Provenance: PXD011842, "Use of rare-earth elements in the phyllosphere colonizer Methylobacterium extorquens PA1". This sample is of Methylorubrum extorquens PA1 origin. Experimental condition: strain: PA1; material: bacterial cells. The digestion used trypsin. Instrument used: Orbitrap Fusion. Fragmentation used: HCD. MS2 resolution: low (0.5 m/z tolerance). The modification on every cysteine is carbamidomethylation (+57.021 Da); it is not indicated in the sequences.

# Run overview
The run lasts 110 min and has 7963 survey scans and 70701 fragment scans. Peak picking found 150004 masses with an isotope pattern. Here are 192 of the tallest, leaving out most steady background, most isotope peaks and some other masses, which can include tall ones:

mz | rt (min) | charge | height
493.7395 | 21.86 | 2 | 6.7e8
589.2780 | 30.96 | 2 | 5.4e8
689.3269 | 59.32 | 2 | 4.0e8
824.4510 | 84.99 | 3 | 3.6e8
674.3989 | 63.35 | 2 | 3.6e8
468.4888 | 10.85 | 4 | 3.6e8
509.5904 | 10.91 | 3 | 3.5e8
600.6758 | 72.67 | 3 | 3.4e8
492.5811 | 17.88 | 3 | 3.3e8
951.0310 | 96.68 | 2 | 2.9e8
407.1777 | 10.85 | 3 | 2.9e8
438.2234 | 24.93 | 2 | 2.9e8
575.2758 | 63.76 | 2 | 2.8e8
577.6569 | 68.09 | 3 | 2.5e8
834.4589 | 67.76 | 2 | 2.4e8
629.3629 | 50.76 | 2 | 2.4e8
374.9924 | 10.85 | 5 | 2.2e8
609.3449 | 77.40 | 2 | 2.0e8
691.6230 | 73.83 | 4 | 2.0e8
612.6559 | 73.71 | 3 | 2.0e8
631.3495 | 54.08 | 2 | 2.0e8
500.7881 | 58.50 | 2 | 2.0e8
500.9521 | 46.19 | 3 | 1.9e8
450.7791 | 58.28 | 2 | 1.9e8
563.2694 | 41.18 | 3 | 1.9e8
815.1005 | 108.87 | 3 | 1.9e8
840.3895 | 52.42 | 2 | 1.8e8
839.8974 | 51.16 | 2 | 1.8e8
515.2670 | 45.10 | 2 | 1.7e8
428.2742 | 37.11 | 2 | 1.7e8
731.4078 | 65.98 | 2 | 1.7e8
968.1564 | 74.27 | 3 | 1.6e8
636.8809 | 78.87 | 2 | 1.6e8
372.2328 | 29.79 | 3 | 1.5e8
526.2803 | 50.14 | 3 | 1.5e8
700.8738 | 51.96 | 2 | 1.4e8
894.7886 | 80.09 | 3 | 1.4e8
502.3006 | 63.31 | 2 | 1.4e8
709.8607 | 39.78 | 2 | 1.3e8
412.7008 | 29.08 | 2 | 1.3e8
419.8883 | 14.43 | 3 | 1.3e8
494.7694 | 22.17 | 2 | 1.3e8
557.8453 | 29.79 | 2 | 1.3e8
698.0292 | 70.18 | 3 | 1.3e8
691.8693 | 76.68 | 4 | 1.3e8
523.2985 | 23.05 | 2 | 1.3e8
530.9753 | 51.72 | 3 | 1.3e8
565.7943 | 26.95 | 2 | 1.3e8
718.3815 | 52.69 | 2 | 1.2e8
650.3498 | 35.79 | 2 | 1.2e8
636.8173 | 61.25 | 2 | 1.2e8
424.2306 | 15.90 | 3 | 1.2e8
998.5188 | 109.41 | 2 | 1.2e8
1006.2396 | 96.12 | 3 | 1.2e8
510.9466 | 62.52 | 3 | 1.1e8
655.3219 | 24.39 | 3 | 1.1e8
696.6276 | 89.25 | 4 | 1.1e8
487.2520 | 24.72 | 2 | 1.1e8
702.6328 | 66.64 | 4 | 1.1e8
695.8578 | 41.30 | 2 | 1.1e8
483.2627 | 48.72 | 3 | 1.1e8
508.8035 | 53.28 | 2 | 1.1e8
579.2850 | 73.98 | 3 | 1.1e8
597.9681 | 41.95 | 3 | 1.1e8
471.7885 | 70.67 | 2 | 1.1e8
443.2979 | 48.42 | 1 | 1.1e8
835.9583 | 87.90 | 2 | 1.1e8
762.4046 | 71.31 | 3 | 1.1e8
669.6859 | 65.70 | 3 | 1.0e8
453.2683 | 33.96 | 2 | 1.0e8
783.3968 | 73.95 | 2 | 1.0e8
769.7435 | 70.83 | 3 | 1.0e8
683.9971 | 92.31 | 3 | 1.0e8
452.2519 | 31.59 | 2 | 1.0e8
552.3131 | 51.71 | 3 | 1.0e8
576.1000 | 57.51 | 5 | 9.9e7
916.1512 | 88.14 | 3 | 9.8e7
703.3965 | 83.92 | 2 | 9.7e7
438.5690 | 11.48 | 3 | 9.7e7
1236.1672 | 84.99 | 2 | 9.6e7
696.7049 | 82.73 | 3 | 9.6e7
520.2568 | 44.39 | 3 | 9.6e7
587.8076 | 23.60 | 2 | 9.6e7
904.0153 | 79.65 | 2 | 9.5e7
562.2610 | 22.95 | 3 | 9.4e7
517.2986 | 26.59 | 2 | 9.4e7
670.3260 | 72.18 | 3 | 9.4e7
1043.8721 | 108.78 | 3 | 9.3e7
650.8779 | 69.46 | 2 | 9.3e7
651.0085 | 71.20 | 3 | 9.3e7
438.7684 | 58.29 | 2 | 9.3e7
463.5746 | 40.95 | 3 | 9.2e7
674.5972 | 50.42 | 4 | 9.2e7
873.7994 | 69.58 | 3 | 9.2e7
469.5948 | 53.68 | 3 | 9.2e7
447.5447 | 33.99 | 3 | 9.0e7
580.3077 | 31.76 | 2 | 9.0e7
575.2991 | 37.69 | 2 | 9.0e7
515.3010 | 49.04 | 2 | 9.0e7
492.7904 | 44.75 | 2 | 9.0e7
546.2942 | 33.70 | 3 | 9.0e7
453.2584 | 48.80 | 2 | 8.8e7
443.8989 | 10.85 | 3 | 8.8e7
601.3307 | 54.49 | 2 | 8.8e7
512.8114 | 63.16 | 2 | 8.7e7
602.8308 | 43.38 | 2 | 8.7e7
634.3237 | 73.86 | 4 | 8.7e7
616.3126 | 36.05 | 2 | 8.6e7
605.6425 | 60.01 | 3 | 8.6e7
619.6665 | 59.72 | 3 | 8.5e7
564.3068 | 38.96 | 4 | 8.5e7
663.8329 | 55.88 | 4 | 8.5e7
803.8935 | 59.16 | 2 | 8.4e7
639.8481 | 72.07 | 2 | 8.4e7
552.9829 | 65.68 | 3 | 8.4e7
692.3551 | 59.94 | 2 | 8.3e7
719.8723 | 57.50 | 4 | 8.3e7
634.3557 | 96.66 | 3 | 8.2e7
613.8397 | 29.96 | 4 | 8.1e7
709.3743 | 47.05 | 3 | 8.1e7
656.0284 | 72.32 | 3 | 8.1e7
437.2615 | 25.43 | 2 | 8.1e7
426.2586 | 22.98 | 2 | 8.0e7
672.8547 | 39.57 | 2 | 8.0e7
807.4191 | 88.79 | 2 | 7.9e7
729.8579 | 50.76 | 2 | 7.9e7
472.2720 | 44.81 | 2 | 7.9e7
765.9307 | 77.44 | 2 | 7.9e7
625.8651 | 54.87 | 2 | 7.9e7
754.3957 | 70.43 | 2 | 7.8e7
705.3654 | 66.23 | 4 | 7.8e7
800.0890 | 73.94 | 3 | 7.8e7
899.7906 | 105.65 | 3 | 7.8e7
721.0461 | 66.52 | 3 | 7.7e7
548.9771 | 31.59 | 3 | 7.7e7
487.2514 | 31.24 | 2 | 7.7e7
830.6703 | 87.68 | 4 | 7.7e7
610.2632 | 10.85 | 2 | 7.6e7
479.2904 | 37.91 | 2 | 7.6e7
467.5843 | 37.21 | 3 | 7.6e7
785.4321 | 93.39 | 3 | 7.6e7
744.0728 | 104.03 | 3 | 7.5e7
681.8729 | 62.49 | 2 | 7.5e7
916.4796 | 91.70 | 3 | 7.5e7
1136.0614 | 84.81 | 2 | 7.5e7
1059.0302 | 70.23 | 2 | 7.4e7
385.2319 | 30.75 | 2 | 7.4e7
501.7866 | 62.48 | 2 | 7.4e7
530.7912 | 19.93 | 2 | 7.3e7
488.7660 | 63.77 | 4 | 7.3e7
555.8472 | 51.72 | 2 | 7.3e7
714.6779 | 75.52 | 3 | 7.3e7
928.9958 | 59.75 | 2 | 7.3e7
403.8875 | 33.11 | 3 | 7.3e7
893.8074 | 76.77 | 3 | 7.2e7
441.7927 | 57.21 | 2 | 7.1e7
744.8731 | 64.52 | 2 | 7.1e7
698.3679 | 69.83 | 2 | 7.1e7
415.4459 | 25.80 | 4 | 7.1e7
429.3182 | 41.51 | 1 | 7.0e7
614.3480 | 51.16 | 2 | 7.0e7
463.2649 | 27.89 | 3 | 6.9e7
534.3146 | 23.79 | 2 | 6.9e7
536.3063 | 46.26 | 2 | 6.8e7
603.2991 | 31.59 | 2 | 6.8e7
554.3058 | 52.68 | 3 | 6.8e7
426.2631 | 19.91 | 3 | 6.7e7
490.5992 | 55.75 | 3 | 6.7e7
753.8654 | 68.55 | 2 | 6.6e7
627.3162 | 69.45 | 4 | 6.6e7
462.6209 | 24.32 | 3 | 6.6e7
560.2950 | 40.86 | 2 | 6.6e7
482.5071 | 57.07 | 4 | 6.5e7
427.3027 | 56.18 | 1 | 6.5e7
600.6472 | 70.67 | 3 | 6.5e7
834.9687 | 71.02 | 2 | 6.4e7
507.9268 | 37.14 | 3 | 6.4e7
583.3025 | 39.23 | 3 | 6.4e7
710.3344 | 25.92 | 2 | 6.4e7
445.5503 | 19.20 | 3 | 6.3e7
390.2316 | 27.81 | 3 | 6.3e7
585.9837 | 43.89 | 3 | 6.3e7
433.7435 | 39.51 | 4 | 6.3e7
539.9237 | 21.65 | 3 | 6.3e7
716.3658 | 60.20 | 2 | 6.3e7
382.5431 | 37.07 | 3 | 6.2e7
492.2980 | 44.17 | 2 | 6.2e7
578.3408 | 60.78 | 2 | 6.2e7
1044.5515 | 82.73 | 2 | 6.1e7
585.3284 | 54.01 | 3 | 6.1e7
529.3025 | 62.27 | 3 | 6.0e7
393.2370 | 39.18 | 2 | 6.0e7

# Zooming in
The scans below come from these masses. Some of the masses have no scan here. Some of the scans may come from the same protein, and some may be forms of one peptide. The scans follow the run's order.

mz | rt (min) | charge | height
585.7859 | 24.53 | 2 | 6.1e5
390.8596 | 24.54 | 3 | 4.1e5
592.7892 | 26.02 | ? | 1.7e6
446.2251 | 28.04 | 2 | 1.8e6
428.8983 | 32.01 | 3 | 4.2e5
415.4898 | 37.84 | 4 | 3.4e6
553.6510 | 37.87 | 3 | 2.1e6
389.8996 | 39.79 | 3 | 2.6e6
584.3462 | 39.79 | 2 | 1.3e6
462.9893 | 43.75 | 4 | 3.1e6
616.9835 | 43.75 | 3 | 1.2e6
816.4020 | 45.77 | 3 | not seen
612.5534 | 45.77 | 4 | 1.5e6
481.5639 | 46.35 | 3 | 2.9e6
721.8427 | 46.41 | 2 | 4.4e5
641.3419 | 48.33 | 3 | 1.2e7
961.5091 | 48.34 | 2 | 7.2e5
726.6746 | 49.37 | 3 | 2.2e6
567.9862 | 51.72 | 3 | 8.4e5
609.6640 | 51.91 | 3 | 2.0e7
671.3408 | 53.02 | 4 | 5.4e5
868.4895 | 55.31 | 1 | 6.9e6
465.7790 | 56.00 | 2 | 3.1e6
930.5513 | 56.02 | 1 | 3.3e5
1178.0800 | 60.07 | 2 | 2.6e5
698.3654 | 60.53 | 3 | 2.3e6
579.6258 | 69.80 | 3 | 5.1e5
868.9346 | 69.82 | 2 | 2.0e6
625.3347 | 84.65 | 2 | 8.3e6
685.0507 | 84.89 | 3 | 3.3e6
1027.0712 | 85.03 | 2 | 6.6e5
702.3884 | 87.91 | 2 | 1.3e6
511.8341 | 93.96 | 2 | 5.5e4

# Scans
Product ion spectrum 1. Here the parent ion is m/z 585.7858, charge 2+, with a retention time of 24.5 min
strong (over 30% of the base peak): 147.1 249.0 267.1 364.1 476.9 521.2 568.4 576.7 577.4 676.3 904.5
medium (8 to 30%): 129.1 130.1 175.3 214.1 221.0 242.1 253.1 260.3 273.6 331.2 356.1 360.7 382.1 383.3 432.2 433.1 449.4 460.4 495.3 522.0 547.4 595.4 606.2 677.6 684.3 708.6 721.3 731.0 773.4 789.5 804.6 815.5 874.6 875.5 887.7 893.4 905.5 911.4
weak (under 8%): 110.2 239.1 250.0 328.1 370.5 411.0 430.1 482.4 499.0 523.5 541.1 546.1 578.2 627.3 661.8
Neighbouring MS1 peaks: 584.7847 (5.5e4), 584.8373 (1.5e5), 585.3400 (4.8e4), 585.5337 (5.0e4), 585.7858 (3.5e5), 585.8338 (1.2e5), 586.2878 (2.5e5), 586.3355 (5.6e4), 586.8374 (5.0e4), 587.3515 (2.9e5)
Call: EHDIEDTALK
Certainty: 99%
Runners-up: nothing close
Interpreted peaks:
* 147.1 = y(1) +K
* 260.3 = y(2) +L
* 331.2 = y(3) +A
* 432.2 = y(4) +T
* 547.4 = y(5) +D
* 676.3 = y(6) +E
* 789.5 = y(7) +I
* 904.5 = y(8) +D
* 521.2 = y(9)(2+) +H
* 267.1 = b(2) +EH
* 382.1 = b(3) +D
* 495.3 = b(4) +I
* 911.4 = b(8)
* 129.1 = y(1)-H2O
* 242.1 = y(2)-H2O
* 249.0 = b(2)-H2O
* 364.1 = b(3)-H2O
* 606.2 = b(5)-H2O
* 721.3 = b(6)-H2O
* 893.4 = b(8)-H2O
* 239.1 = a(2)
* 576.7 = precursor-H2O(2+)
* 110.2 = Imm-H
* 905.5 = y(8) iso1

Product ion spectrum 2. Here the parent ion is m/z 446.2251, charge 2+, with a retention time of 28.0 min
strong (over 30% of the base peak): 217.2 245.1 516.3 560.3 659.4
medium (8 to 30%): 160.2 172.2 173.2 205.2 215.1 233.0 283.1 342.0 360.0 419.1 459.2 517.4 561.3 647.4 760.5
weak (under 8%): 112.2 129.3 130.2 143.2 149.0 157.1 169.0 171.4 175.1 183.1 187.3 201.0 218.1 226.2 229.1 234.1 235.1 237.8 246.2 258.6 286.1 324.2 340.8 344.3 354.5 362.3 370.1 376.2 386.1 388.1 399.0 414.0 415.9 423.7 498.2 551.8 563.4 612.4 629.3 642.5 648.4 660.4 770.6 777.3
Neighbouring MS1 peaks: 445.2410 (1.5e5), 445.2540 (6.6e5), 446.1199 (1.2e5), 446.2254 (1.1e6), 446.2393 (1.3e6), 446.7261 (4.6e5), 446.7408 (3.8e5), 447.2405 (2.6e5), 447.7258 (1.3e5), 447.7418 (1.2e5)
Call: MLMPGQSK
Certainty: 99%
Runners-up: nothing close
Interpreted peaks:
* 362.3 = y(3) +QSK
* 419.1 = y(4) +G
* 516.3 = y(5) +P
* 647.4 = y(6) +M
* 760.5 = y(7) +L
* 245.1 = b(2) +ML
* 376.2 = b(3) +M
* 344.3 = y(3)-H2O
* 498.2 = y(5)-H2O
* 629.3 = y(6)-H2O
* 217.2 = a(2)
* 517.4 = y(5) iso1
* 648.4 = y(6) iso1

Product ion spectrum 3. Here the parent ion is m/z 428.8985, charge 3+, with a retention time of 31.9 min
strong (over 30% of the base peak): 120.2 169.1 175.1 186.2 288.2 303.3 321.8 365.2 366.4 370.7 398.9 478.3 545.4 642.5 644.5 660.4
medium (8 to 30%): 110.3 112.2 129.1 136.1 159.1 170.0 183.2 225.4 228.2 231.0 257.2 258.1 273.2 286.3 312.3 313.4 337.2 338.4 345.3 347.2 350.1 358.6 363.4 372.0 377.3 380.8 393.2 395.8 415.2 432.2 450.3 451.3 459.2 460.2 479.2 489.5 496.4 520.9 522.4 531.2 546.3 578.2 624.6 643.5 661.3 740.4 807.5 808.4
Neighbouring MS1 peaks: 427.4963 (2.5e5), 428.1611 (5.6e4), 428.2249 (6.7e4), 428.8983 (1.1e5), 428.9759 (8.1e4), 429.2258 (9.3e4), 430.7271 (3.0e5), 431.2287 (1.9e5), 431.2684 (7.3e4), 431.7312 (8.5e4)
Call: RAHLFDLEQR
Certainty: 99%
Runners-up: nothing close
Interpreted peaks:
* 175.1 = y(1) +R
* 303.3 = y(2) +Q
* 432.2 = y(3) +E
* 545.4 = y(4) +L
* 273.2 = y(4)(2+)
* 660.4 = y(5) +D
* 807.5 = y(6) +F
* 228.2 = b(2) +RA
* 365.2 = b(3) +H
* 183.2 = b(3)(2+)
* 478.3 = b(4) +L
* 313.4 = b(5)(2+) +F
* 740.4 = b(6) +D
* 370.7 = b(6)(2+)
* 415.2 = y(3)-NH3
* 347.2 = b(3)-H2O
* 129.1 = a(1)
* 337.2 = a(3)
* 450.3 = a(4)
* 120.2 = Imm-F
* 546.3 = y(4) iso1
* 661.3 = y(5) iso1
* 808.4 = y(6) iso1

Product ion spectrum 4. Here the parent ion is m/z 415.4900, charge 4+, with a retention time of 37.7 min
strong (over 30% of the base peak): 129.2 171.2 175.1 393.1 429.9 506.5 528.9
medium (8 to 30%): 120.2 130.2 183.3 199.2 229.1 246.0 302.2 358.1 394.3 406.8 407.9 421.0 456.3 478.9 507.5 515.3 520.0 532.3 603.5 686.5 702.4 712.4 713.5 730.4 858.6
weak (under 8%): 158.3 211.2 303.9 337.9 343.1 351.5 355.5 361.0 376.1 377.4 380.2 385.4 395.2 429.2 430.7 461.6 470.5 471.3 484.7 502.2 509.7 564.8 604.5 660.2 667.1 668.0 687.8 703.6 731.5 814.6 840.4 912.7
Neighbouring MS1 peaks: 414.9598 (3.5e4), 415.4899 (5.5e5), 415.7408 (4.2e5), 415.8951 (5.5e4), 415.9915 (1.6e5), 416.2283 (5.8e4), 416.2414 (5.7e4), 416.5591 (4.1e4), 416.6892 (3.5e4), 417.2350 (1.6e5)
Call: VVKPYRDPTPIFAR
Certainty: 99%
Runners-up: nothing close
Interpreted peaks:
* 175.1 = y(1) +R
* 246.0 = y(2) +A
* 393.1 = y(3) +F
* 506.5 = y(4) +I
* 603.5 = y(5) +P
* 302.2 = y(5)(2+)
* 667.1 = y(11)(2+)
* 199.2 = b(2) +VV
* 858.6 = b(7)
* 429.9 = b(7)(2+)
* 528.9 = b(9)(2+) +PT
* 229.1 = y(2)-NH3
* 686.5 = y(6)-H2O
* 421.0 = b(7)-H2O(2+)
* 520.0 = b(9)-H2O(2+)
* 171.2 = a(2)
* 120.2 = Imm-F
* 394.3 = y(3) iso1
* 507.5 = y(4) iso1
* 604.5 = y(5) iso1

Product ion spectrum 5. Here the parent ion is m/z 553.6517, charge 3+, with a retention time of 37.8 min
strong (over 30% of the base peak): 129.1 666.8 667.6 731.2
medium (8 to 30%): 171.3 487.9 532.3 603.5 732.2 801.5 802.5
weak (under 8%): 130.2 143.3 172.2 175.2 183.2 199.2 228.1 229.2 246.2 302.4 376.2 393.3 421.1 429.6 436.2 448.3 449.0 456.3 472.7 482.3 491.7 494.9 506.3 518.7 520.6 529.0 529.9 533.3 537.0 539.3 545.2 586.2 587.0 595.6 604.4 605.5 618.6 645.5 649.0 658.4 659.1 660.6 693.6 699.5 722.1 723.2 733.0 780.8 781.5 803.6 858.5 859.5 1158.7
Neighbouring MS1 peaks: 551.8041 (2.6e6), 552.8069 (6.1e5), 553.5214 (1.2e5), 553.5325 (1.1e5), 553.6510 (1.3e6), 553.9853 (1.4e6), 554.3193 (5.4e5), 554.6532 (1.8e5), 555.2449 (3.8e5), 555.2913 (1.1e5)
The same neutral mass as scan 4, at another charge and at about the same time. The peaks in common include scan 4's b(2), b(7), b(9)(2+), y(1), y(4), y(5), y(5)(2+) and y(11)(2+).
Call: VVKPYRDPTPIFAR
Certainty: 99%
Runners-up: nothing close
Interpreted peaks:
* 175.2 = y(1) +R
* 506.3 = y(4) +IFA
* 603.5 = y(5) +P
* 302.4 = y(5)(2+)
* 801.5 = y(7) +PT
* 666.8 = y(11)(2+)
* 731.2 = y(12)(2+) +K
* 487.9 = y(12)(3+)
* 780.8 = y(13)(2+) +V
* 199.2 = b(2) +VV
* 858.5 = b(7)
* 529.0 = b(9)(2+) +PT
* 228.1 = y(2)-H2O
* 722.1 = y(12)-H2O(2+)
* 171.3 = a(2)

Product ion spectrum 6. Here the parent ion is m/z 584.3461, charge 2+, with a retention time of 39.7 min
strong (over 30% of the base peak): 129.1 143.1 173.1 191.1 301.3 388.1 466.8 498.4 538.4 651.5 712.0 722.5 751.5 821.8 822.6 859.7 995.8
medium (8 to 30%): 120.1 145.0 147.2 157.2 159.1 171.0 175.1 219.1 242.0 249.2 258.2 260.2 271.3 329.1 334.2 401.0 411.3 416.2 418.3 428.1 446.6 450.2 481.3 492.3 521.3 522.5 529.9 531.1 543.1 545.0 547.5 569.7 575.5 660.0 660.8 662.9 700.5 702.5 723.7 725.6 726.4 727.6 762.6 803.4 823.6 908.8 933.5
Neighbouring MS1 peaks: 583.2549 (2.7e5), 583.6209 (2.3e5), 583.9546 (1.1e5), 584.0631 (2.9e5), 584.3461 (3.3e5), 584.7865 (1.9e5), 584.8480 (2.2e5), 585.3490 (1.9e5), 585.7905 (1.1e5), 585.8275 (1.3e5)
Call: ATSSVALHILR
Certainty: 99%
Runners-up: nothing close
Interpreted peaks:
* 175.1 = y(1) +R
* 538.4 = y(4) +HIL
* 651.5 = y(5) +L
* 722.5 = y(6) +A
* 821.8 = y(7) +V
* 411.3 = y(7)(2+)
* 995.8 = y(9) +SS
* 498.4 = y(9)(2+)
* 173.1 = b(2) +AT
* 260.2 = b(3) +S
* 157.2 = y(1)-H2O
* 329.1 = b(4)-H2O
* 418.3 = a(5)
* 575.5 = precursor-H2O(2+)
* 723.7 = y(6) iso1

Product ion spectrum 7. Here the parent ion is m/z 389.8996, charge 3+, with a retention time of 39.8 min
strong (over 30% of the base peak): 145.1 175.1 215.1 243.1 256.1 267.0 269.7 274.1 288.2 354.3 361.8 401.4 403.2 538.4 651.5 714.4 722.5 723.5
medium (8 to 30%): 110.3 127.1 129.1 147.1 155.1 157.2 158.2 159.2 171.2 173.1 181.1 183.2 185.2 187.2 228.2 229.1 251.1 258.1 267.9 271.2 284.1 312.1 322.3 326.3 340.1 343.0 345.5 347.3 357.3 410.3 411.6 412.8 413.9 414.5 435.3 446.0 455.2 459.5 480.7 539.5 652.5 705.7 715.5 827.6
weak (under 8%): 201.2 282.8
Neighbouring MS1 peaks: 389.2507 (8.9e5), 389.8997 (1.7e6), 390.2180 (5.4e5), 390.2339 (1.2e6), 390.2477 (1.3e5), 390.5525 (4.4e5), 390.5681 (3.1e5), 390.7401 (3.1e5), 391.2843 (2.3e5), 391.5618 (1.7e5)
Same neutral mass as scan 6, at another charge and at about the same time. Recurring here: that scan's b(2), y(1), y(4), y(5), y(6) and y(7)(2+).
Call: ATSSVALHILR
Certainty: 99%
Runners-up: nothing close
Interpreted peaks:
* 175.1 = y(1) +R
* 288.2 = y(2) +L
* 401.4 = y(3) +I
* 201.2 = y(3)(2+)
* 538.4 = y(4) +H
* 269.7 = y(4)(2+)
* 651.5 = y(5) +L
* 326.3 = y(5)(2+)
* 722.5 = y(6) +A
* 361.8 = y(6)(2+)
* 411.6 = y(7)(2+) +V
* 173.1 = b(2) +AT
* 271.2 = y(2)-NH3
* 155.1 = b(2)-H2O
* 145.1 = a(2)
* 539.5 = y(4) iso1
* 652.5 = y(5) iso1
* 723.5 = y(6) iso1

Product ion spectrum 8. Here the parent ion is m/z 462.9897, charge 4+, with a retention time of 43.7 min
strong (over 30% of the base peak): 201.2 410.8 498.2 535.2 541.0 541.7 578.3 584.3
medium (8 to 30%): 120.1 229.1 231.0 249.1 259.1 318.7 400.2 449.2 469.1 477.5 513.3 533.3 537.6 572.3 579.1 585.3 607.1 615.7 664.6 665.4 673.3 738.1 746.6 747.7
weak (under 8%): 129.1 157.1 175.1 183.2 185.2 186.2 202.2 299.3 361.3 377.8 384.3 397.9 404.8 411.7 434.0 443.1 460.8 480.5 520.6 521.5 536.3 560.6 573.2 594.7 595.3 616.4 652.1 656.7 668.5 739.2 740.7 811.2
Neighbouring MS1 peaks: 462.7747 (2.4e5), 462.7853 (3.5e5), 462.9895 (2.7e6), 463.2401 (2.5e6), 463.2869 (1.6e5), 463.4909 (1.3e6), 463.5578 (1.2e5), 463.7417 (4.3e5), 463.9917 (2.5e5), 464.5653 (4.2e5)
Call: VEEFDFEAANRRPLR
Certainty: 99%
Runners-up: nothing close
Interpreted peaks:
* 175.1 = y(1) +R
* 477.5 = y(8)(2+)
* 318.7 = y(8)(3+)
* 541.7 = y(9)(2+) +E
* 615.7 = y(10)(2+) +F
* 410.8 = y(10)(3+)
* 673.3 = y(11)(2+) +D
* 746.6 = y(12)(2+) +F
* 498.2 = y(12)(3+)
* 584.3 = y(14)(3+) +EE
* 229.1 = b(2) +VE
* 157.1 = y(1)-H2O
* 201.2 = a(2)
* 449.2 = y(11)(3+) or b(7)(2+)
* 541.0 = y(13)(3+) or y(4)
* 120.1 = Imm-F

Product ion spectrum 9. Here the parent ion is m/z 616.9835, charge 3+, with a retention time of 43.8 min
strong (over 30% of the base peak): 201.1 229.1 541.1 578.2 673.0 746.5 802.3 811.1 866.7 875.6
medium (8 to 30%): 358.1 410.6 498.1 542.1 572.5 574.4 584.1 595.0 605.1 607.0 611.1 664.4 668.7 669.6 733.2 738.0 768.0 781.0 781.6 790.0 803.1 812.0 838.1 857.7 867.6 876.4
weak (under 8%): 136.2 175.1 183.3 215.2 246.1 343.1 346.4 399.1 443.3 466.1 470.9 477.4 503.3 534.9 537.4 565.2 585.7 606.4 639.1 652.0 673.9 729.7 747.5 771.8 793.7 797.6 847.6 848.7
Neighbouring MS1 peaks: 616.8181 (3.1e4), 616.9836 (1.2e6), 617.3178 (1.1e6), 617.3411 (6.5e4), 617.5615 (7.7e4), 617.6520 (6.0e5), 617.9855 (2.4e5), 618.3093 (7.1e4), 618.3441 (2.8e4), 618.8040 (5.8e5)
The same neutral mass as scan 8, at another charge and at about the same time. Shared peaks include scan 8's b(2), y(1), y(8)(2+), y(10)(3+), y(11)(2+), y(12)(2+), y(12)(3+) and y(14)(3+).
Call: VEEFDFEAANRRPLR
Certainty: 99%
Runners-up: nothing close
Interpreted peaks:
* 175.1 = y(1) +R
* 477.4 = y(8)(2+)
* 410.6 = y(10)(3+) +FE
* 673.0 = y(11)(2+) +D
* 746.5 = y(12)(2+) +F
* 498.1 = y(12)(3+)
* 811.1 = y(13)(2+) +E
* 875.6 = y(14)(2+) +E
* 584.1 = y(14)(3+)
* 229.1 = b(2) +VE
* 358.1 = b(3) +E
* 733.2 = b(12)(2+)
* 781.6 = b(13)(2+) +P
* 838.1 = b(14)(2+) +L
* 201.1 = a(2)
* 541.1 = y(4) or y(13)(3+)
* 611.1 = precursor-H2O(3+)

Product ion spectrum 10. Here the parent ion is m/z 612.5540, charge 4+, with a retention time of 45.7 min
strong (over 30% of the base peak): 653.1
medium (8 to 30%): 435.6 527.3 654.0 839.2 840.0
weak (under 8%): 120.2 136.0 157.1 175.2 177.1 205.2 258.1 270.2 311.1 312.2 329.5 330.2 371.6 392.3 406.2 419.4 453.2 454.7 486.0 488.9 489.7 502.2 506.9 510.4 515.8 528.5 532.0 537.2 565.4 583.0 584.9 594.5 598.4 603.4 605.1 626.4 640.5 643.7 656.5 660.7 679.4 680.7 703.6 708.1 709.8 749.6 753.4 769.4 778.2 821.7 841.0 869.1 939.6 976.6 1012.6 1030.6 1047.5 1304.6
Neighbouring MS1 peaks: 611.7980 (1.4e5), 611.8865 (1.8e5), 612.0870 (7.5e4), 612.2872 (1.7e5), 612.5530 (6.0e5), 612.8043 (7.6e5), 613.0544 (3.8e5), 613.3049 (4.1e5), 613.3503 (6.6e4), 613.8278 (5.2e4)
Call: IRTGVLESSSIPCAHCGGSGFVR
Certainty: 99%
Runners-up: nothing close
Interpreted peaks:
* 175.2 = y(1) +R
* 565.4 = y(5)
* 679.4 = y(7) +GG
* 976.6 = y(9) +HC
* 1047.5 = y(10) +A
* 1304.6 = y(12) +PC
* 653.1 = y(12)(2+)
* 435.6 = y(12)(3+)
* 840.0 = y(16)(2+)
* 270.2 = b(2) +IR
* 527.3 = b(5) +TGV
* 640.5 = b(6) +L
* 769.4 = b(7) +E
* 1030.6 = b(10) +SSS
* 157.1 = y(1)-H2O
* 510.4 = b(5)-NH3
* 1012.6 = b(10)-H2O
* 120.2 = Imm-F

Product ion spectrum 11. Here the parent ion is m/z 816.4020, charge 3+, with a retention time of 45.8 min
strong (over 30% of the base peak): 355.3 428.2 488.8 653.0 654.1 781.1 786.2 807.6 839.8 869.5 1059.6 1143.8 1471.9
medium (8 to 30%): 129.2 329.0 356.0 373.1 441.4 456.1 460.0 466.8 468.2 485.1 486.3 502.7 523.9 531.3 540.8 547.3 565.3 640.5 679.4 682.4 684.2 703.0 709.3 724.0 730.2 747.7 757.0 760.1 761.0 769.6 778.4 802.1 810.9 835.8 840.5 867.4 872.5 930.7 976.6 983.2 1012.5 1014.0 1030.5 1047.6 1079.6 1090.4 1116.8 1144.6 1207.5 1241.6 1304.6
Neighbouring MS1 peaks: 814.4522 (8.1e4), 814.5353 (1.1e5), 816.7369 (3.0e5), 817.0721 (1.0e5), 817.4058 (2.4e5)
Same neutral mass as scan 10, in a different charge state and at about the same time. Recurring here: that scan's b(7), y(5), y(7), y(9), y(10), y(12), y(12)(2+) and y(16)(2+).
Call: IRTGVLESSSIPCAHCGGSGFVR
Certainty: 99%
Runners-up: nothing close
Interpreted peaks:
* 565.3 = y(5)
* 679.4 = y(7) +GG
* 976.6 = y(9) +HC
* 488.8 = y(9)(2+)
* 1047.6 = y(10) +A
* 1207.5 = y(11) +C
* 1304.6 = y(12) +P
* 653.0 = y(12)(2+)
* 709.3 = y(13)(2+) +I
* 502.7 = y(14)(3+) +S
* 839.8 = y(16)(2+) +SS
* 428.2 = b(4)
* 640.5 = b(6) +VL
* 769.6 = b(7) +E
* 1143.8 = b(11)
* 1471.9 = b(14) +PCA
* 1014.0 = b(20)(2+)
* 547.3 = y(5)-H2O
* 810.9 = precursor-H2O(3+)
* 1144.6 = b(11) iso1

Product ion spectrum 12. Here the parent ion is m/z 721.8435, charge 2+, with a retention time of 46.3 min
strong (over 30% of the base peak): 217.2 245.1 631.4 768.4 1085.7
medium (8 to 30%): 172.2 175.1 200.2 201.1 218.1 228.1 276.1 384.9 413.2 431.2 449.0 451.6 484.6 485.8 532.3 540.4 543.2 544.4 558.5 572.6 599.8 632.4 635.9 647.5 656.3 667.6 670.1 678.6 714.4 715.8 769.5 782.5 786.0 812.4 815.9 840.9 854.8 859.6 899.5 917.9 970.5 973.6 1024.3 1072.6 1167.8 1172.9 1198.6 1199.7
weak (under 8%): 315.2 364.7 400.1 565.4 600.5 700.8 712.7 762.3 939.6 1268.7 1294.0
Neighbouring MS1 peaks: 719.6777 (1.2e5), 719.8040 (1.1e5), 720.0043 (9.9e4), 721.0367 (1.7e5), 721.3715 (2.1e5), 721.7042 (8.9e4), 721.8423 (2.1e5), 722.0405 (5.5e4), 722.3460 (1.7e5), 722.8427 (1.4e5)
Call: MLIDAMHPEETR
Certainty: 99%
Runners-up: nothing close
Interpreted peaks:
* 175.1 = y(1) +R
* 276.1 = y(2) +T
* 631.4 = y(5) +PEE
* 768.4 = y(6) +H
* 384.9 = y(6)(2+)
* 899.5 = y(7) +M
* 970.5 = y(8) +A
* 485.8 = y(8)(2+)
* 543.2 = y(9)(2+) +D
* 1198.6 = y(10) +I
* 599.8 = y(10)(2+)
* 656.3 = y(11)(2+) +L
* 245.1 = b(2) +ML
* 544.4 = b(5) +IDA
* 812.4 = b(7) +MH
* 1268.7 = b(11)
* 217.2 = a(2)
* 712.7 = precursor-H2O(2+)
* 632.4 = y(5) iso1
* 769.5 = y(6) iso1
* 1199.7 = y(10) iso1

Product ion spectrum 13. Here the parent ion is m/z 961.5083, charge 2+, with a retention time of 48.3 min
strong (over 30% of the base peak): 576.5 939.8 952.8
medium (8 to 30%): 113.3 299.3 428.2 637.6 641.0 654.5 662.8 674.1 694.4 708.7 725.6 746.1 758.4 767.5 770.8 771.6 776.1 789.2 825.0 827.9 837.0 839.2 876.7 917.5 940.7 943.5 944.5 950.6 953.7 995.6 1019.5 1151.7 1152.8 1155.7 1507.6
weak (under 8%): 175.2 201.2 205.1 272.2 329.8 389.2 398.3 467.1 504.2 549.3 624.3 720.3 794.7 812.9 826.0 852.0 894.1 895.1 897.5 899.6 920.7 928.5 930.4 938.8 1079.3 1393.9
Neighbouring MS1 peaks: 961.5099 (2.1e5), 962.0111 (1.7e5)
Call: VAQVGGSGDALAELPERPR
Certainty: 99%
Runners-up: nothing close
Interpreted peaks:
* 175.2 = y(1) +R
* 272.2 = y(2) +P
* 428.2 = y(3) +R
* 654.5 = y(5) +PE
* 767.5 = y(6) +L
* 1151.7 = y(10)
* 576.5 = y(10)(2+)
* 662.8 = y(12)(2+) +GD
* 876.7 = y(17)(2+)
* 299.3 = b(3) +VAQ
* 398.3 = b(4) +V
* 1155.7 = b(13)
* 950.6 = y(8)-NH3
* 1393.9 = y(13)-NH3
* 725.6 = y(14)-H2O(2+)
* 952.8 = precursor-H2O(2+)
* 1152.8 = y(10) iso1

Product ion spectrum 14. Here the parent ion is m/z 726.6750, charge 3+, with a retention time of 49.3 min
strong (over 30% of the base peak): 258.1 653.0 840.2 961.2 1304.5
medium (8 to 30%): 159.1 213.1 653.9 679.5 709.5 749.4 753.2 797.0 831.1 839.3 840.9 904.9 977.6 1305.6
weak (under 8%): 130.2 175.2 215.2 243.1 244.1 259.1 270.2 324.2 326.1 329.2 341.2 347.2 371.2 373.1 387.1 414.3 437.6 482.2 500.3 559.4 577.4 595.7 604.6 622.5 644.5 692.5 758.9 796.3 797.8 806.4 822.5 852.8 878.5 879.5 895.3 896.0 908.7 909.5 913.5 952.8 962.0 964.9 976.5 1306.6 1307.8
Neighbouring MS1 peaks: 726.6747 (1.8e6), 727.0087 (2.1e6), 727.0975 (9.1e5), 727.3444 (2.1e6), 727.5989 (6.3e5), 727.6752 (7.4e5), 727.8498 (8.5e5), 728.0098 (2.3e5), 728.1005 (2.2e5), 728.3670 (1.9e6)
Against scan 11, this peptide measures about 269.18 Da lighter. The peaks in common include scan 11's y(7), y(9), y(12), y(12)(2+), y(13)(2+) and y(16)(2+). Moved by the same mass: scan 11's b(4) to 159.1 (b(2) here), b(6) to 371.2 (b(4) here), b(7) to 500.3 (b(5) here).
Call: TGVLESSSIPCAHCGGSGFVR
Certainty: 99%
Runners-up: nothing close
Interpreted peaks:
* 175.2 = y(1) +R
* 679.5 = y(7)
* 839.3 = y(8) +C
* 976.5 = y(9) +H
* 1304.5 = y(12) +PCA
* 653.0 = y(12)(2+)
* 709.5 = y(13)(2+) +I
* 753.2 = y(14)(2+) +S
* 796.3 = y(15)(2+) +S
* 840.2 = y(16)(2+) +S
* 904.9 = y(17)(2+) +E
* 961.2 = y(18)(2+) +L
* 159.1 = b(2) +TG
* 258.1 = b(3) +V
* 371.2 = b(4) +L
* 500.3 = b(5) +E
* 831.1 = y(16)-H2O(2+)
* 1305.6 = y(12) iso1

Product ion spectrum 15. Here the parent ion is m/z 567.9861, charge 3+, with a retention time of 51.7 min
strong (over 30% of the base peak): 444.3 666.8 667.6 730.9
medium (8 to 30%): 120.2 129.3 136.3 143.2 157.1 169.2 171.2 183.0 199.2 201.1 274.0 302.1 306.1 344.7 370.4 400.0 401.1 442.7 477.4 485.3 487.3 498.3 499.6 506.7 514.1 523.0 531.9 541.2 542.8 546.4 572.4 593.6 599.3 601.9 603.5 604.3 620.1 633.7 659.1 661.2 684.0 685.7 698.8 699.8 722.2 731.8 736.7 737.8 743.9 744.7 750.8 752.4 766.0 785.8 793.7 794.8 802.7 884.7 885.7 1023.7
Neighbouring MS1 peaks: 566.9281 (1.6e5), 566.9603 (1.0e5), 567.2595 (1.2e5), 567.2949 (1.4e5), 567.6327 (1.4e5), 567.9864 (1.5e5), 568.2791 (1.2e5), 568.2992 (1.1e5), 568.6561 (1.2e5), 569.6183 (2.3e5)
Relative to scan 5, this peptide measures about 43.00 Da heavier. Shared peaks include scan 5's y(5), y(11)(2+) and y(12)(2+).
Call: [+43.0058]-VVKPYRDPTPIFAR
Certainty: 75%
Runners-up: VVK[+43.0058]PYRDPTPIFAR, probability 10%
The site of the modification is ambiguous.
Interpreted peaks under the best match:
* 603.5 = y(5)
* 666.8 = y(11)(2+)
* 730.9 = y(12)(2+) +K
* 143.2 = b(1) +[+43.0058]-V
* 370.4 = b(3) +VK
* 157.1 = y(1)-H2O
* 120.2 = Imm-F
* 136.3 = Imm-Y

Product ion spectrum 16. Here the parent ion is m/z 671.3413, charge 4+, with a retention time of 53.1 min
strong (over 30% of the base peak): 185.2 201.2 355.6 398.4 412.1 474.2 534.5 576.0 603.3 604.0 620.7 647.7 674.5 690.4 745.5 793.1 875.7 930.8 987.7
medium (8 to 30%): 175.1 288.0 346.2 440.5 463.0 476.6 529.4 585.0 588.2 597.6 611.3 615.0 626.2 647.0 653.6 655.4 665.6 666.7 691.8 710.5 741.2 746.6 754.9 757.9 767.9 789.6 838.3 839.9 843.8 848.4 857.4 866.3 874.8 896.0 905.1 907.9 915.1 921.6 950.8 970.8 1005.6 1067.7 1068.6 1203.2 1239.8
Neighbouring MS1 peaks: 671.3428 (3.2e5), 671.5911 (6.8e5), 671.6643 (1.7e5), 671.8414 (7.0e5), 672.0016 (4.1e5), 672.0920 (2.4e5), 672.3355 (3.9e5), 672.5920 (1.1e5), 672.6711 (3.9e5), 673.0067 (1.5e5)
Call: ATREHDIEDTALKTNLEAAEEVAR
Certainty: 99%
Runners-up: nothing close
Interpreted peaks:
* 175.1 = y(1) +R
* 474.2 = y(4) +EVA
* 603.3 = y(5) +E
* 674.5 = y(6) +A
* 745.5 = y(7) +A
* 987.7 = y(9) +LE
* 866.3 = y(16)(2+)
* 930.8 = y(17)(2+) +E
* 710.5 = b(6)
* 355.6 = b(6)(2+)
* 1067.7 = b(9) +IED
* 534.5 = b(9)(2+)
* 585.0 = b(10)(2+) +T
* 1239.8 = b(11) +A
* 620.7 = b(11)(2+)
* 741.2 = b(13)(2+) +LK
* 848.4 = b(15)(2+) +TN
* 905.1 = b(16)(2+) +L
* 604.0 = b(16)(3+)
* 647.0 = b(17)(3+) +E
* 896.0 = b(16)-H2O(2+)
* 746.6 = y(7) iso1

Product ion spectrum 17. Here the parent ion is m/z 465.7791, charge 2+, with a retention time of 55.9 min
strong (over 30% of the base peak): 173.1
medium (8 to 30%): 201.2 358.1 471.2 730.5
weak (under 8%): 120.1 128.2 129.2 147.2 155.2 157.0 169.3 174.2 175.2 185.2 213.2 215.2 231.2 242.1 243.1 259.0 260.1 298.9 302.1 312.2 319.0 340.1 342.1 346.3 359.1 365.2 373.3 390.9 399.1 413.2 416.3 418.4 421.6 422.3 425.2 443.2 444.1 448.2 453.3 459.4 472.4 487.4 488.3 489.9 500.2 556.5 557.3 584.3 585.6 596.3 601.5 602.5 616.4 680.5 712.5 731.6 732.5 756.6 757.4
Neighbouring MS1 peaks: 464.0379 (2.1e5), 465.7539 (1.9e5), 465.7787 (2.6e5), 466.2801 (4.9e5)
Call: SIEEVLLK
Certainty: 99%
Runners-up: nothing close
Interpreted peaks:
* 147.2 = y(1) +K
* 373.3 = y(3) +LL
* 472.4 = y(4) +V
* 601.5 = y(5) +E
* 730.5 = y(6) +E
* 422.3 = y(7)(2+) +I
* 201.2 = b(2) +SI
* 129.2 = y(1)-H2O
* 712.5 = y(6)-H2O
* 173.1 = a(2)
* 756.6 = a(7)
* 602.5 = y(5) iso1
* 731.6 = y(6) iso1

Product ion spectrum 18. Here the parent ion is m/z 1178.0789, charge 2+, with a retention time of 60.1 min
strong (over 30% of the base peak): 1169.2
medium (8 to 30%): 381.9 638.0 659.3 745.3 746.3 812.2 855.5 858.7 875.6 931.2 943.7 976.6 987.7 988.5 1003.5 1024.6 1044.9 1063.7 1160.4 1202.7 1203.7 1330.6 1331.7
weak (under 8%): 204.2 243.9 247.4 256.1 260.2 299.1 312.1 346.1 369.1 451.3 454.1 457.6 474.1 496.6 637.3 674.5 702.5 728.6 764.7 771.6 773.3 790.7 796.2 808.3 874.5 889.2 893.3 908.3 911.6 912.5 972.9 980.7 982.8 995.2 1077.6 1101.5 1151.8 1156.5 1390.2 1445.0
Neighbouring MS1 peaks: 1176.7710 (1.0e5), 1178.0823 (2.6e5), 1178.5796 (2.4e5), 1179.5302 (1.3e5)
Call: EHDIEDTALKTNLEAAEEVAR at M+1
Certainty: 99%
Runners-up: nothing close
Interpreted peaks:
* 474.1 = y(4)
* 674.5 = y(6) +AE
* 745.3 = y(7) +A
* 874.5 = y(8) +E
* 987.7 = y(9) +L
* 1101.5 = y(10) +N
* 1202.7 = y(11) +T
* 1330.6 = y(12) +K
* 1044.9 = y(19)(2+)
* 381.9 = b(3) +EHD
* 911.6 = b(8)
* 1024.6 = b(9) +L
* 893.3 = b(8)-H2O
* 812.2 = a(7)
* 988.5 = y(9) iso1
* 1203.7 = y(11) iso1
* 1331.7 = y(12) iso1

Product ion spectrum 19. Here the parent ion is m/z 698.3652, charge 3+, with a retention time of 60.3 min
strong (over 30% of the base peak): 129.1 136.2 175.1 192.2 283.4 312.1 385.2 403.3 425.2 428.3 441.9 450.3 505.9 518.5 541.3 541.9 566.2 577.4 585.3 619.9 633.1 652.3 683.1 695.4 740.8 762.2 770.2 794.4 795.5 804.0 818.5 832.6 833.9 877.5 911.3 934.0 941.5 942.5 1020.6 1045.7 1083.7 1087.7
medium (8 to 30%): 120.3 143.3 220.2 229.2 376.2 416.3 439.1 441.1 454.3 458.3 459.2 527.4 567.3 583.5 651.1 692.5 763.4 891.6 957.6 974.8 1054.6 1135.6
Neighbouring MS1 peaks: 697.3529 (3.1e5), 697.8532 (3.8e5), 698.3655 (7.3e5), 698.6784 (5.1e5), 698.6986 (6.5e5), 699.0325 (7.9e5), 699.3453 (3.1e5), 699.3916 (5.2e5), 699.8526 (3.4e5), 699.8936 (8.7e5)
Call: VTRVEPSLQAAFVEYGGNR
Certainty: 99%
Runners-up: nothing close
Interpreted peaks:
* 175.1 = y(1) +R
* 403.3 = y(4) +GGN
* 566.2 = y(5) +Y
* 695.4 = y(6) +E
* 794.4 = y(7) +V
* 941.5 = y(8) +F
* 1083.7 = y(10) +AA
* 585.3 = b(5)
* 441.9 = b(8)(2+) +PSL
* 505.9 = b(9)(2+) +Q
* 541.3 = b(10)(2+) +A
* 692.5 = precursor-H2O(3+)
* 120.3 = Imm-F
* 136.2 = Imm-Y
* 567.3 = y(5) iso1
* 795.5 = y(7) iso1

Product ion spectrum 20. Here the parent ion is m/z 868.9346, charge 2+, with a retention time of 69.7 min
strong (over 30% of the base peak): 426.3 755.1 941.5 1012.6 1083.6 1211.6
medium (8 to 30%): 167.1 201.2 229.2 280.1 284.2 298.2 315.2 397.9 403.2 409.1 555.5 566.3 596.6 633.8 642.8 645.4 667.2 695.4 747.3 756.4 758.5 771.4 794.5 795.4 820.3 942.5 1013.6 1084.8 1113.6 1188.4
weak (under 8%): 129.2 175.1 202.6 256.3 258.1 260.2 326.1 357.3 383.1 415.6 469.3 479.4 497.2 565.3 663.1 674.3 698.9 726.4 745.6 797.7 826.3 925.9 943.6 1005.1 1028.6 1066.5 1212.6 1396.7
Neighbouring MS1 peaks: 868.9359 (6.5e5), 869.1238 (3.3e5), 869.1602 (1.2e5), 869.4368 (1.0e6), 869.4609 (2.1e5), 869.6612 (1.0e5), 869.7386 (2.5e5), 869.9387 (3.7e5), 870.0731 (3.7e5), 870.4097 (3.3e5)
Relative to scan 19, the neutral mass is about 356.22 Da lighter. Shared peaks include that scan's y(1), y(4), y(5), y(6), y(7), y(8) and y(10). Shifted by that mass: scan 19's b(5) to 229.2 (b(2) here).
Call: VEPSLQAAFVEYGGNR
Certainty: 99%
Runners-up: nothing close
Interpreted peaks:
* 175.1 = y(1) +R
* 403.2 = y(4) +GGN
* 566.3 = y(5) +Y
* 695.4 = y(6) +E
* 794.5 = y(7) +V
* 941.5 = y(8) +F
* 1012.6 = y(9) +A
* 1083.6 = y(10) +A
* 1211.6 = y(11) +Q
* 663.1 = y(12)(2+) +L
* 755.1 = y(14)(2+) +PS
* 229.2 = b(2) +VE
* 943.6 = b(9)
* 1066.5 = y(10)-NH3
* 201.2 = a(2)
* 298.2 = a(3)
* 795.4 = y(7) iso1
* 942.5 = y(8) iso1
* 1013.6 = y(9) iso1
* 1084.8 = y(10) iso1
* 1212.6 = y(11) iso1

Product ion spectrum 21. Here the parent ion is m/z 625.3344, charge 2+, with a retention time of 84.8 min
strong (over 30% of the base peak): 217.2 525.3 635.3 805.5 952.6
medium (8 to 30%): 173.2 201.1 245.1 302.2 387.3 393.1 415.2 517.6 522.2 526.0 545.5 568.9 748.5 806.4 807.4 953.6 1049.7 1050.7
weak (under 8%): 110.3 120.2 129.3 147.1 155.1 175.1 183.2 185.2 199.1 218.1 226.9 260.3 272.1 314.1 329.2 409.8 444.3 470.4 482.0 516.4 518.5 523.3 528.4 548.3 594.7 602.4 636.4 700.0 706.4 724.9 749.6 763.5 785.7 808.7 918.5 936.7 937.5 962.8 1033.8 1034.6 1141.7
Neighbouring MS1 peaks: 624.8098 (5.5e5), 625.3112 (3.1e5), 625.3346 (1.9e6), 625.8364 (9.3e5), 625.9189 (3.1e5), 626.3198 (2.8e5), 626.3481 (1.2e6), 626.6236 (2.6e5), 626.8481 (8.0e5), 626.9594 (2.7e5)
Call: ISPFGLLEMSR
Certainty: 99%
Runners-up: nothing close
Interpreted peaks:
* 175.1 = y(1) +R
* 393.1 = y(3) +MS
* 522.2 = y(4) +E
* 635.3 = y(5) +L
* 748.5 = y(6) +L
* 805.5 = y(7) +G
* 952.6 = y(8) +F
* 1049.7 = y(9) +P
* 525.3 = y(9)(2+)
* 568.9 = y(10)(2+) +S
* 201.1 = b(2) +IS
* 245.1 = y(2)-NH3
* 183.2 = b(2)-H2O
* 173.2 = a(2)
* 120.2 = Imm-F
* 523.3 = y(4) iso1
* 636.4 = y(5) iso1
* 749.6 = y(6) iso1
* 806.4 = y(7) iso1
* 953.6 = y(8) iso1
* 1050.7 = y(9) iso1

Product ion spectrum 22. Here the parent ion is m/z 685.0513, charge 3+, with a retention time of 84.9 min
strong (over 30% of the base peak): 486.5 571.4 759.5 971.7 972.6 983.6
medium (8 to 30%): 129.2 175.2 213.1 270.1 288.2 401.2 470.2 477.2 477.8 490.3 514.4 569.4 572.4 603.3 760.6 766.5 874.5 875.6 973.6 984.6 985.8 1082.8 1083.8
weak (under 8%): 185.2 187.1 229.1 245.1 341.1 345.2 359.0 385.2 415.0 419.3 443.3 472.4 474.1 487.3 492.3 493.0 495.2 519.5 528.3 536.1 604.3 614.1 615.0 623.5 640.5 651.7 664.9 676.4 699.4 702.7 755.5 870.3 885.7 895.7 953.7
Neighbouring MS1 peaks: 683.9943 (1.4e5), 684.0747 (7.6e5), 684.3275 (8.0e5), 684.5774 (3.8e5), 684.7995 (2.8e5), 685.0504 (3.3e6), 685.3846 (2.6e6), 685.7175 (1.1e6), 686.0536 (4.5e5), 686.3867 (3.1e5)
Call: LKEVVADLDVPDGMGIILR
Certainty: 99%
Runners-up: nothing close
Interpreted peaks:
* 175.2 = y(1) +R
* 288.2 = y(2) +L
* 401.2 = y(3) +I
* 514.4 = y(4) +I
* 571.4 = y(5) +G
* 759.5 = y(7) +GM
* 874.5 = y(8) +D
* 971.7 = y(9) +P
* 486.5 = y(9)(2+)
* 536.1 = y(10)(2+) +V
* 470.2 = b(4)
* 569.4 = b(5) +V
* 640.5 = b(6) +A
* 755.5 = b(7) +D
* 983.6 = b(9) +LD
* 492.3 = b(9)(2+)
* 1082.8 = b(10) +V
* 676.4 = b(13)(2+) +PDG
* 623.5 = b(6)-NH3
* 760.6 = y(7) iso1
* 875.6 = y(8) iso1
* 972.6 = y(9) iso1
* 1083.8 = b(10) iso1

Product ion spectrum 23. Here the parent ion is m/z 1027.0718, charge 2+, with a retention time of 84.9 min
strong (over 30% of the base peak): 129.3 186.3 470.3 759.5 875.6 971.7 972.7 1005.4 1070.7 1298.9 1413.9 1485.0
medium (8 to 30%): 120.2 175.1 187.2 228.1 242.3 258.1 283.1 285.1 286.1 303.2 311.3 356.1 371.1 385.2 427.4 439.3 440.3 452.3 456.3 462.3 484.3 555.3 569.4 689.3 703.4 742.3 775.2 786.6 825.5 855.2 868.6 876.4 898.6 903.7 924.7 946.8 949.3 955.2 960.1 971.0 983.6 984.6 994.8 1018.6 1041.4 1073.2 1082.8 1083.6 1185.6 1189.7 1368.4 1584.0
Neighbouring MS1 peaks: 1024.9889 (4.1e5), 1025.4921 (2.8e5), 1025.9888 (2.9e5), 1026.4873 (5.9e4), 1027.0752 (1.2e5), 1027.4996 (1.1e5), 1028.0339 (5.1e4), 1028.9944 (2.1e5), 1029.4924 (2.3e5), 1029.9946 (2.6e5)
The same neutral mass as scan 22, at another charge and at about the same time. The peaks in common include that scan's b(4), b(5), b(9), b(10), y(1), y(7) and y(9).
Call: LKEVVADLDVPDGMGIILR
Certainty: 99%
Runners-up: nothing close
Interpreted peaks:
* 175.1 = y(1) +R
* 759.5 = y(7)
* 971.7 = y(9) +PD
* 1070.7 = y(10) +V
* 1185.6 = y(11) +D
* 1298.9 = y(12) +L
* 1413.9 = y(13) +D
* 1485.0 = y(14) +A
* 1584.0 = y(15) +V
* 242.3 = b(2) +LK
* 371.1 = b(3) +E
* 470.3 = b(4) +V
* 569.4 = b(5) +V
* 868.6 = b(8) +ADL
* 983.6 = b(9) +D
* 1082.8 = b(10) +V
* 452.3 = b(4)-H2O
* 972.7 = y(9) iso1
* 984.6 = b(9) iso1
* 1083.6 = b(10) iso1

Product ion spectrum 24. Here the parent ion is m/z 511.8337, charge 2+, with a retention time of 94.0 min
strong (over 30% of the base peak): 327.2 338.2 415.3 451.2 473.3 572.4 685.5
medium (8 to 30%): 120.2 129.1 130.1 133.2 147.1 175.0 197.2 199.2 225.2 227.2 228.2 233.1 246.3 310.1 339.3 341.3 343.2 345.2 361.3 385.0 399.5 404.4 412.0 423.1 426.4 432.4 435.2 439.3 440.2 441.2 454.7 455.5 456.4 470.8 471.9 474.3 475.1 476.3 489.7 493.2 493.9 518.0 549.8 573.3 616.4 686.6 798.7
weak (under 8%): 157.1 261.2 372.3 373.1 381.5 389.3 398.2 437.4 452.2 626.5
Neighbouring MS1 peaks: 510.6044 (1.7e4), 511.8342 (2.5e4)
Call: [-17.0265]-QIILVQVVK
Certainty: 99%
Runners-up: nothing close
Interpreted peaks:
* 147.1 = y(1) +K
* 246.3 = y(2) +V
* 345.2 = y(3) +V
* 473.3 = y(4) +Q
* 572.4 = y(5) +V
* 685.5 = y(6) +L
* 798.7 = y(7) +I
* 225.2 = b(2) +[-17.0265]-QI
* 338.2 = b(3) +I
* 451.2 = b(4) +L
* 129.1 = y(1)-H2O
* 327.2 = y(3)-H2O
* 197.2 = a(2)
* 310.1 = a(3)
* 452.2 = b(4) iso1
* 474.3 = y(4) iso1
* 573.3 = y(5) iso1
* 686.6 = y(6) iso1

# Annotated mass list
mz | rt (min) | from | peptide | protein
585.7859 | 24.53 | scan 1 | EHDIEDTALK | rne
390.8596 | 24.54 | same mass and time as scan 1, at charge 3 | EHDIEDTALK | rne
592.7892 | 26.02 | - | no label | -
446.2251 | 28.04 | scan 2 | MLMPGQSK | rne
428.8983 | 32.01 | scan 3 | RAHLFDLEQR | rne
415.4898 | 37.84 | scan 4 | VVKPYRDPTPIFAR | rne
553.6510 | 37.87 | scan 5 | VVKPYRDPTPIFAR | rne
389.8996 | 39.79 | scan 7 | ATSSVALHILR | rne
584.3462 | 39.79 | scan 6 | ATSSVALHILR | rne
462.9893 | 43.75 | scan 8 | VEEFDFEAANRRPLR | rne
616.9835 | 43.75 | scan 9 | VEEFDFEAANRRPLR | rne
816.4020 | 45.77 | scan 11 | IRTGVLESSSIPCAHCGGSGFVR | rne
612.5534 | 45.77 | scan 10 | IRTGVLESSSIPCAHCGGSGFVR | rne
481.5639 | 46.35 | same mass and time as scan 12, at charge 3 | MLIDAMHPEETR | rne
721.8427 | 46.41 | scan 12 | MLIDAMHPEETR | rne
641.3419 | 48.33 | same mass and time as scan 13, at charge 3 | VAQVGGSGDALAELPERPR | rne
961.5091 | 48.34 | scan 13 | VAQVGGSGDALAELPERPR | rne
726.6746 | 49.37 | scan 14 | TGVLESSSIPCAHCGGSGFVR | rne
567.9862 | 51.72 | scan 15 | [+43.0058]-VVKPYRDPTPIFAR (site uncertain) | rne
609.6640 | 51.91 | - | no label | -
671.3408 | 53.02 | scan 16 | ATREHDIEDTALKTNLEAAEEVAR | rne
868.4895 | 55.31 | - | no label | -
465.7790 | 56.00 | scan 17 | SIEEVLLK | rne
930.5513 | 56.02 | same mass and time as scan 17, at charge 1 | SIEEVLLK | rne
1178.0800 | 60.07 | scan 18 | EHDIEDTALKTNLEAAEEVAR at M+1 | rne
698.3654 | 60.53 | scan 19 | VTRVEPSLQAAFVEYGGNR | rne
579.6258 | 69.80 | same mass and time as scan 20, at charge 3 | VEPSLQAAFVEYGGNR | rne
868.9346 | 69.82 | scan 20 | VEPSLQAAFVEYGGNR | rne
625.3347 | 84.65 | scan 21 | ISPFGLLEMSR | rne
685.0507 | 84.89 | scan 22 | LKEVVADLDVPDGMGIILR | rne
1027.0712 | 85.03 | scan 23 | LKEVVADLDVPDGMGIILR | rne
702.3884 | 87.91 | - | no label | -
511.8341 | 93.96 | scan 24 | [-17.0265]-QIILVQVVK | rne

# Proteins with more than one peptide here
- Scans 1, 2, 3, 4, 5, 6, 7, 8, 9, 10, 11, 12, 13, 14, 15, 16, 17, 18, 19, 20, 21, 22, 23 and 24: 18 peptides of Ribonuclease E (rne, B7KYL2, Methylorubrum extorquens). These scans cover residues 6-17, 26-40, 48-66, 332-350, 366-374, 420-438, 515-536, 577-600, 647-657, 660-701 and 724-733 of its 1046 residues.